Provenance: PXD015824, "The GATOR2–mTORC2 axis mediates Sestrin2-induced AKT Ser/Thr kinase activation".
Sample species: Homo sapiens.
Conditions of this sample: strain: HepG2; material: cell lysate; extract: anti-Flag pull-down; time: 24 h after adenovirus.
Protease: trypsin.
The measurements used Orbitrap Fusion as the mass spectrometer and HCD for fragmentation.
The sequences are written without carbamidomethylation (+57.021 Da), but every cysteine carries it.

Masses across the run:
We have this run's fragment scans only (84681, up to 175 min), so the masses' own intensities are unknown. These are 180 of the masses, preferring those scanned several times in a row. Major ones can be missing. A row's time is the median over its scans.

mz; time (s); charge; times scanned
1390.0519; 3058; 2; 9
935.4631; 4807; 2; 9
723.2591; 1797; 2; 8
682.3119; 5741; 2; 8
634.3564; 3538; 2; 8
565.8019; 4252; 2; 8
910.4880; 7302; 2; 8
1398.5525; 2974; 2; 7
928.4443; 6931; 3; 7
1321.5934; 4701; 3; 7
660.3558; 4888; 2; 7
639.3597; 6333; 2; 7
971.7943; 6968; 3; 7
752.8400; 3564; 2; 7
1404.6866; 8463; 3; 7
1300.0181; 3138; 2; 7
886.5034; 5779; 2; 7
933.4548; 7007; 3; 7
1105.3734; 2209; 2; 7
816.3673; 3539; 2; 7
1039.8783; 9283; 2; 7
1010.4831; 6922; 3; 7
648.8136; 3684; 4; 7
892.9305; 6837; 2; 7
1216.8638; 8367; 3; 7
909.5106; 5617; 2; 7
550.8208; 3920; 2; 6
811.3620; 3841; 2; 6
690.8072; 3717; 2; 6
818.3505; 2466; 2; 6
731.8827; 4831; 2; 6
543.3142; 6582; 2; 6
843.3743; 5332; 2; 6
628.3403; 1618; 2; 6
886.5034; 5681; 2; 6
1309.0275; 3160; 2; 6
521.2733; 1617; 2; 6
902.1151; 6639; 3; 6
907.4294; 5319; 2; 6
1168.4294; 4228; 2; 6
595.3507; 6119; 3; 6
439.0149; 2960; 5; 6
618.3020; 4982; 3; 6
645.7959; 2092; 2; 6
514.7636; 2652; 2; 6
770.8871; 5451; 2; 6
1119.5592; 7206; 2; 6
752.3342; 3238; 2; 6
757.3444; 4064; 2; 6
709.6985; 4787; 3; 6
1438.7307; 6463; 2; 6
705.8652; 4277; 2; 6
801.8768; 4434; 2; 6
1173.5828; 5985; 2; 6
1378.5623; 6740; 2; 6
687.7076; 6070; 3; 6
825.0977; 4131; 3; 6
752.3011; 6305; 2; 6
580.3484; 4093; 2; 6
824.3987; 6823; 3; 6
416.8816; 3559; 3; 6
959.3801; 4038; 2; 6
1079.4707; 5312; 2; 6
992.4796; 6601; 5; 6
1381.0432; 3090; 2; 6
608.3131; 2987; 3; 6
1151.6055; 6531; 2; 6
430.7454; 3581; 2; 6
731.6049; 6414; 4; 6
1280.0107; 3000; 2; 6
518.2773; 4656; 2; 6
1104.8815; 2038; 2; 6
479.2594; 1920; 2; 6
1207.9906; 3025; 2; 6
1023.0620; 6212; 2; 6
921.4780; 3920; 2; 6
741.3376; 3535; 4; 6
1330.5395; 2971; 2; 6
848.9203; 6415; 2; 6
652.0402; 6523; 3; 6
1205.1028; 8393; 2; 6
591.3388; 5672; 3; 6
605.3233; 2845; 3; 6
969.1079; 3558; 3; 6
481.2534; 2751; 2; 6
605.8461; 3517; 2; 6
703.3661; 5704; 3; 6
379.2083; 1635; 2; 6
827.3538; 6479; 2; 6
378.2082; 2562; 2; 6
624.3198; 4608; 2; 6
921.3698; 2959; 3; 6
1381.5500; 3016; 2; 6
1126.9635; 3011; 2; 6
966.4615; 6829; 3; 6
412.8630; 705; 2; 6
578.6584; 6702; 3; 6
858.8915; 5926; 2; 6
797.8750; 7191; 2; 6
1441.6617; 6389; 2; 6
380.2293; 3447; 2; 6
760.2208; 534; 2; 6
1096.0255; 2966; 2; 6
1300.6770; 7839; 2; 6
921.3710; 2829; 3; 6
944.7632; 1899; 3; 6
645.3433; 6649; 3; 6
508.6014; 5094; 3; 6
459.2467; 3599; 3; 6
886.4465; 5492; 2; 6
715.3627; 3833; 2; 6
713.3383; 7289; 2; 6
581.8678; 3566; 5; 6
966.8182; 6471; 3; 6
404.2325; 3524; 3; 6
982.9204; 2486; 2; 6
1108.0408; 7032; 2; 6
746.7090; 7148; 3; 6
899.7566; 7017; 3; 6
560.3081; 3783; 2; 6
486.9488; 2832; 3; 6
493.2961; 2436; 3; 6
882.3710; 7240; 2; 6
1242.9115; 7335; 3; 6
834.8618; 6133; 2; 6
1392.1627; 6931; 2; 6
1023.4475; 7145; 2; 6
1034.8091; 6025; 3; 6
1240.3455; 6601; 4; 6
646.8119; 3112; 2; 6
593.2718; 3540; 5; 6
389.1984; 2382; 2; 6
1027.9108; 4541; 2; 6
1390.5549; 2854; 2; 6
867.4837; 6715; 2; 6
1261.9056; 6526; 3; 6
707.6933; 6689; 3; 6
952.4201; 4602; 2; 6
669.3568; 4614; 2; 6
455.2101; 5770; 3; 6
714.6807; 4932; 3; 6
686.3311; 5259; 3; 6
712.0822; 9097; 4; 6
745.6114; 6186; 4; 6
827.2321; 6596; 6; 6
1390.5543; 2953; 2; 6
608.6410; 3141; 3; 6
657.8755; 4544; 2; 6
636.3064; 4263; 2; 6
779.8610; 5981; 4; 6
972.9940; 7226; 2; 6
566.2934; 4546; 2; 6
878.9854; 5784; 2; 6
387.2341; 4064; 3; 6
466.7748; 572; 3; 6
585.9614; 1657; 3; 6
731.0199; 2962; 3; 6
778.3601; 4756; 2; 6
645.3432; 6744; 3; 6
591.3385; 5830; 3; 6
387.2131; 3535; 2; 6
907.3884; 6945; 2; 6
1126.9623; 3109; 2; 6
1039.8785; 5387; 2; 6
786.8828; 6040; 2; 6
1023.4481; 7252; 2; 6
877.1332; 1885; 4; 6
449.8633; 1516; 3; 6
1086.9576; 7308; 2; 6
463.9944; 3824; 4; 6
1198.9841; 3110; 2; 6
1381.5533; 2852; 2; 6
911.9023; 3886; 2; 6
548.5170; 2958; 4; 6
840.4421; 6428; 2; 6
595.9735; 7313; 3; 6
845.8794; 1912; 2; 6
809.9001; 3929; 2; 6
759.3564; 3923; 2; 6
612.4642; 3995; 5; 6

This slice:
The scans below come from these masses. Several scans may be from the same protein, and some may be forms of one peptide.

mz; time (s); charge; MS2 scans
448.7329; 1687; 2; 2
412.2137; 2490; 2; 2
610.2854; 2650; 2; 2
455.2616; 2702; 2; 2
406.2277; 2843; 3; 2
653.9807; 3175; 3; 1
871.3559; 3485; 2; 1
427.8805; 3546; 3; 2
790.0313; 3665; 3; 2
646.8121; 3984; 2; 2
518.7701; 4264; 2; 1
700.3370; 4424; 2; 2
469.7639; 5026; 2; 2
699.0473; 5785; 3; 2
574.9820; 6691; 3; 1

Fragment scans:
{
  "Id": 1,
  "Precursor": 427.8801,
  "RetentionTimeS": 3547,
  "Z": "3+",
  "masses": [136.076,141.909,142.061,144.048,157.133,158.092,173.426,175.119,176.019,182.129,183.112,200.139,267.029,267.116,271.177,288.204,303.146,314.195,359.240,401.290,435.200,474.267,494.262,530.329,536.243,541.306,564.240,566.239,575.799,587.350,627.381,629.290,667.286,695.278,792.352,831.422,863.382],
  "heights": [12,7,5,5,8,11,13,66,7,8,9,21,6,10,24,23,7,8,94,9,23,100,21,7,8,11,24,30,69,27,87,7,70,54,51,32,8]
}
Fragment matches: 175.119 [y1] | 288.204 [y2] | 359.240 [y3] | 474.267 [y4] | 587.350 [y5] | 831.422 [y7] | 494.262 [y8^2] | 575.799 [y9^2] | 566.239 [b4] | 695.278 [b5] | 158.092 [y1-NH3] | 271.177 [y2-NH3] | 267.116 [a2] | 667.286 [a5] | 435.200 [internal YRD] | 564.240 [internal YRDE] | 136.076 [immonium Y]
Top candidate: MYRDELDALR
Estimated confidence: near certain

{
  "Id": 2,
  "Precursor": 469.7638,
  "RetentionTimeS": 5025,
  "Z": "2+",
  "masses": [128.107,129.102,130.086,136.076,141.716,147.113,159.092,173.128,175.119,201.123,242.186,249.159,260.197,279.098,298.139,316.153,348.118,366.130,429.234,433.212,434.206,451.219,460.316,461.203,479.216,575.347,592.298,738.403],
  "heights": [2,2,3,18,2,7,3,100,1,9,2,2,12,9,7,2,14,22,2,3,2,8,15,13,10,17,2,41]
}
Fragment matches: 147.113 [y1] | 260.197 [y2] | 460.316 [y4] | 738.403 [y6] | 201.123 [b2] | 479.216 [b4] | 129.102 [y1-H2O] | 130.086 [y1-NH3] | 242.186 [y2-H2O] | 461.203 [b4-H2O] | 173.128 [a2] | 451.219 [a4] | 279.098 [internal YD] | 298.139 [internal DSL-H2O] | 316.153 [internal DSL] | 348.118 [internal YDS-H2O] | 366.130 [internal YDS] | 429.234 [internal DSLI] | 136.076 [immonium Y]
Top candidate: SLYDSLIK
Estimated confidence: near certain

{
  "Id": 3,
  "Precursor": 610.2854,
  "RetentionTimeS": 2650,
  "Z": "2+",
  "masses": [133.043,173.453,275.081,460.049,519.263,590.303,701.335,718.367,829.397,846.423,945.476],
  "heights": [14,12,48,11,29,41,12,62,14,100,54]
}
Fragment matches: 519.263 [y4] | 590.303 [y5] | 718.367 [y6] | 846.423 [y7] | 945.476 [y8] | 275.081 [b3] | 701.335 [y6-NH3] | 829.397 [y7-NH3] | 133.043 [immonium C(cam)]
Top candidate: GGCVQQATGWR
Estimated confidence: near certain

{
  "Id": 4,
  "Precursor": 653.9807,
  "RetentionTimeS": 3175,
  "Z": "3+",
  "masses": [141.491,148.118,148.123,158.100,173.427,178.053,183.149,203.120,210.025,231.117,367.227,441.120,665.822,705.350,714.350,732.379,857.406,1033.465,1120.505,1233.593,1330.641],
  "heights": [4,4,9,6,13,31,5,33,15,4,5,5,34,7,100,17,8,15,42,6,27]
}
Fragment matches: 732.379 [y5] | 1033.465 [y8] | 1120.505 [y9] | 1233.593 [y10] | 1330.641 [y11] | 665.822 [y11^2] | 714.350 [y12^2] | 231.117 [b2] | 705.350 [y12-H2O^2] | 203.120 [a2]
Top candidate: MVQSSPPISGEDNKWER
Estimated confidence: very likely

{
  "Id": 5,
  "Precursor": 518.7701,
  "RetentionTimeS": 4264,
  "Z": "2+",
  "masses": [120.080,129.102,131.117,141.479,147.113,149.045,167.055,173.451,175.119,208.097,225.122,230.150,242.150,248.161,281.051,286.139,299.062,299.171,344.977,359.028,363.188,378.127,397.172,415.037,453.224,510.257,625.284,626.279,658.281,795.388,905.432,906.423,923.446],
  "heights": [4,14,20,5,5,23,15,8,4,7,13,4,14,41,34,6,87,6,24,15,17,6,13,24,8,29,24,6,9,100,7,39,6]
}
Fragment matches: 147.113 [y1] | 248.161 [y2] | 363.188 [y3] | 510.257 [y4] | 625.284 [y5] | 795.388 [y7] | 923.446 [y8] | 242.150 [b2] | 299.171 [b3] | 129.102 [y1-H2O] | 230.150 [y2-H2O] | 905.432 [y8-H2O] | 906.423 [y8-NH3] | 453.224 [y8-H2O^2] | 225.122 [b2-NH3] | 286.139 [internal GLD] | 378.127 [internal DFD] | 120.080 [immonium F]
Top candidate: IQGLDFDTK
Estimated confidence: near certain

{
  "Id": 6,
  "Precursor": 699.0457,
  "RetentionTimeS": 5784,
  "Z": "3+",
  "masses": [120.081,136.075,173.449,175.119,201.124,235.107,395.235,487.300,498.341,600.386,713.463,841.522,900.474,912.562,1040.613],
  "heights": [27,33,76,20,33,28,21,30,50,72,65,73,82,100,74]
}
Fragment matches: 175.119 [y1] | 487.300 [y4] | 600.386 [y5] | 713.463 [y6] | 841.522 [y7] | 912.562 [y8] | 1040.613 [y9]
Top candidate: QLETQNNNLQAQILALQR
Estimated confidence: very likely

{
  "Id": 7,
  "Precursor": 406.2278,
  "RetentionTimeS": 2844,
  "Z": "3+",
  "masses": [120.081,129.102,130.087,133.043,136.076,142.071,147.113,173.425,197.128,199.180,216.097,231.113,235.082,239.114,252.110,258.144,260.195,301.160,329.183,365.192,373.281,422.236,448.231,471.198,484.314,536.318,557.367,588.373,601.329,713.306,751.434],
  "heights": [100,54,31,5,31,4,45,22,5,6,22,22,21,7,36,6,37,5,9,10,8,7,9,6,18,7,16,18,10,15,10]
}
Fragment matches: 147.113 [y1] | 260.195 [y2] | 373.281 [y3] | 588.373 [y5] | 751.434 [y6] | 365.192 [b3] | 129.102 [y1-H2O] | 130.087 [y1-NH3] | 484.314 [y4-NH3] | 448.231 [b4-H2O] | 329.183 [internal SQL] | 136.076 [immonium Y]
Top candidate: LNHTYSQLLK
Estimated confidence: near certain

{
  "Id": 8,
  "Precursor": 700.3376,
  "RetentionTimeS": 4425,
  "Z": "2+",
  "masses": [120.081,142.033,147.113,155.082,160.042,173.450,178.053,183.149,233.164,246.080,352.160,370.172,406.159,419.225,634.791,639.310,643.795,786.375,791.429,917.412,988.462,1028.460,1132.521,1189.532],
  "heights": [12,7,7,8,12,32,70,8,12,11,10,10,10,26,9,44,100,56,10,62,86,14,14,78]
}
Fragment matches: 147.113 [y1] | 419.225 [y4] | 639.310 [y6] | 786.375 [y7] | 917.412 [y8] | 1132.521 [y10] | 1189.532 [y11] | 643.795 [y12^2] | 1028.460 [y9-NH3] | 634.791 [y12-H2O^2] | 183.149 [a2] | 155.082 [internal PG] | 370.172 [internal PGSQ] | 120.081 [immonium F]
Top candidate: LPGSQMFGYGQSK
Estimated confidence: near certain

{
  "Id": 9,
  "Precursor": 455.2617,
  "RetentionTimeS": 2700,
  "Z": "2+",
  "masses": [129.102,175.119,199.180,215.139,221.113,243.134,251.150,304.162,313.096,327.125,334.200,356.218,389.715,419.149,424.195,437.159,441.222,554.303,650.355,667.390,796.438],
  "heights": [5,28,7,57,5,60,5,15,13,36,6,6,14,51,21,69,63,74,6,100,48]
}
Fragment matches: 175.119 [y1] | 304.162 [y2] | 441.222 [y3] | 554.303 [y4] | 667.390 [y5] | 334.200 [y5^2] | 796.438 [y6] | 243.134 [b2] | 356.218 [b3] | 424.195 [y3-NH3] | 650.355 [y5-NH3] | 389.715 [y6-H2O^2] | 215.139 [a2] | 251.150 [internal LH]
Top candidate: LELLHER
Estimated confidence: near certain

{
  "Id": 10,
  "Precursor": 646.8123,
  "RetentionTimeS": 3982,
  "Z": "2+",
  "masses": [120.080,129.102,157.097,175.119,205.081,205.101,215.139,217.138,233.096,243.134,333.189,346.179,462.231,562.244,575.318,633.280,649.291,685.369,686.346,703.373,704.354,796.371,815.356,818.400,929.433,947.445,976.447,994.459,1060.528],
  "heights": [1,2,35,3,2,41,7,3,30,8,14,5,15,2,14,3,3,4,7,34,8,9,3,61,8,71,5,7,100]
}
Fragment matches: 175.119 [y1] | 333.189 [y3] | 462.231 [y4] | 575.318 [y5] | 703.373 [y6] | 818.400 [y7] | 947.445 [y8] | 1060.528 [y9] | 233.096 [b2] | 346.179 [b3] | 685.369 [y6-H2O] | 686.346 [y6-NH3] | 929.433 [y8-H2O] | 205.101 [a2] | 215.139 [internal LE-CO] | 243.134 [internal LE]
Top candidate: TMLEDQLEGTR
Estimated confidence: near certain

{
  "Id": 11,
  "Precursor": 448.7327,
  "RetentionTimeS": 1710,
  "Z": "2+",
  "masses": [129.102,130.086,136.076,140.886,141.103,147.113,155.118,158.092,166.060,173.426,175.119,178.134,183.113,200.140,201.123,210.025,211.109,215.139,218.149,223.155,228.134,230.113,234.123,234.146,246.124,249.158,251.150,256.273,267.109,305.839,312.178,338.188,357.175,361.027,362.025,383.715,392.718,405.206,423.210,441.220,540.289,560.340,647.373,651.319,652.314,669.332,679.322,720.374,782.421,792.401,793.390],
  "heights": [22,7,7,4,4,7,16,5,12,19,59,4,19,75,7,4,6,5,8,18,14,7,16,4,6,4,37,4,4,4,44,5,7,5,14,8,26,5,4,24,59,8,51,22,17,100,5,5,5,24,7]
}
Fragment matches: 175.119 [y1] | 312.178 [y2] | 441.220 [y3] | 540.289 [y4] | 669.332 [y5] | 782.421 [y6] | 228.134 [b2] | 357.175 [b3] | 158.092 [y1-NH3] | 423.210 [y3-H2O] | 651.319 [y5-H2O] | 211.109 [b2-NH3] | 200.140 [a2] | 267.109 [internal EH]
Top candidate: NLEVEHR
Estimated confidence: near certain

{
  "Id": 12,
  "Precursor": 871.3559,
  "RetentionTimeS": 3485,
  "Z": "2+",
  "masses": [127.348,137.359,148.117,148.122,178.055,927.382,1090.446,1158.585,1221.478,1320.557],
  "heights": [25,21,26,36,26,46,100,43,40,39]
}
Fragment matches: 927.382 [y8] | 1090.446 [y9] | 1221.478 [y10] | 1320.557 [y11]
Top candidate: EYEVMYSSSCETTR
Estimated confidence: very likely

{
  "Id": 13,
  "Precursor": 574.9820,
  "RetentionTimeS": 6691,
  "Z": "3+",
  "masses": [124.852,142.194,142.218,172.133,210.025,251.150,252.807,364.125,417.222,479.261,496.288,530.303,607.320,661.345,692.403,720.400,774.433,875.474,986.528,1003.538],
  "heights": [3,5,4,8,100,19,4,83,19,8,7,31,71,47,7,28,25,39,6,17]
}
Fragment matches: 417.222 [y3] | 530.303 [y4] | 661.345 [y5] | 774.433 [y6] | 875.474 [y7] | 1003.538 [y8] | 251.150 [b2] | 479.261 [b4] | 607.320 [b5] | 720.400 [b6]
Top candidate: HLLDQIQTLMLQNR
Estimated confidence: near certain

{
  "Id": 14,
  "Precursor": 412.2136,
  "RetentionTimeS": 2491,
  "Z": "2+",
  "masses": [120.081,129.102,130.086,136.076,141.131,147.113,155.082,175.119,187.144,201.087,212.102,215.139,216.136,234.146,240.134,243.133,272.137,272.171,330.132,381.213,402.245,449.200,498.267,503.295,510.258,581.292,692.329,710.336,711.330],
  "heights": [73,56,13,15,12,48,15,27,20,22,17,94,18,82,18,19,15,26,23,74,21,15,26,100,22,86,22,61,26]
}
Fragment matches: 147.113 [y1] | 234.146 [y2] | 381.213 [y3] | 510.258 [y4] | 581.292 [y5] | 710.336 [y6] | 243.133 [b2] | 129.102 [y1-H2O] | 130.086 [y1-NH3] | 216.136 [y2-H2O] | 692.329 [y6-H2O] | 215.139 [a2] | 201.087 [internal EA] | 330.132 [internal EAE] | 120.081 [immonium F]
Top candidate: LEAEFSK
Estimated confidence: very likely

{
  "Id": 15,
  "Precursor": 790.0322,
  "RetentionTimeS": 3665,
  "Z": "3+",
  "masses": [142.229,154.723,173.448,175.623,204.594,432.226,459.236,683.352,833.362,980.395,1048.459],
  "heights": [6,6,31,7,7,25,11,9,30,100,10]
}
Fragment matches: 432.226 [y4] | 833.362 [y8] | 1048.459 [y10] | 683.352 [b6] | 459.236 [b8^2]
Top candidate: DGLHFLPHASSSAQSPCGSPGMK
Estimated confidence: toss-up

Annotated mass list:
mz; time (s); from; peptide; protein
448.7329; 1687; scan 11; NLEVEHR; CCDC88A
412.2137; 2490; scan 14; LEAEFSK; CCDC88A (or a close relative)
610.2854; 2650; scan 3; GGCVQQATGWR; RBM6
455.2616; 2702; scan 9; LELLHER; CCDC88A
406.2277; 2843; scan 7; LNHTYSQLLK; CCDC88A
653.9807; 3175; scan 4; MVQSSPPISGEDNKWER; CCDC88A
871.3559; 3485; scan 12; EYEVMYSSSCETTR; LARP4
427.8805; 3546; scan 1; MYRDELDALR; CCDC88A
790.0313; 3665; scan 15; DGLHFLPHASSSAQSPCGSPGMK (uncertain); CCDC88A, if the peptide is right
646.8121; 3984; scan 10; TMLEDQLEGTR; CCDC88A
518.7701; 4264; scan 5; IQGLDFDTK; CCDC88A
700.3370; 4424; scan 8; LPGSQMFGYGQSK; RBM6
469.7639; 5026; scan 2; SLYDSLIK; CCDC88A
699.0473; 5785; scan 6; QLETQNNNLQAQILALQR; CCDC88A
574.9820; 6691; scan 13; HLLDQIQTLMLQNR; CCDC88A

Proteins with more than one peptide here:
- Scans 1, 2, 4, 5, 6, 7, 9, 10, 11, 13 and 14: 11 peptides of Girdin (CCDC88A, Q3V6T2). These scans cover residues 145-153, 307-316, 361-371, 1016-1032, 1071-1088, 1151-1158, 1163-1169, 1190-1196, 1250-1259, 1285-1291 and 1326-1339 of its 1871 residues. 1 of the peptides could also come from a close relative. Scan 15 may belong here too.
- Scans 3 and 8: 2 peptides of RNA-binding protein 6 (RBM6, P78332). These scans cover residues 413-425 and 1055-1065 of its 1123 residues.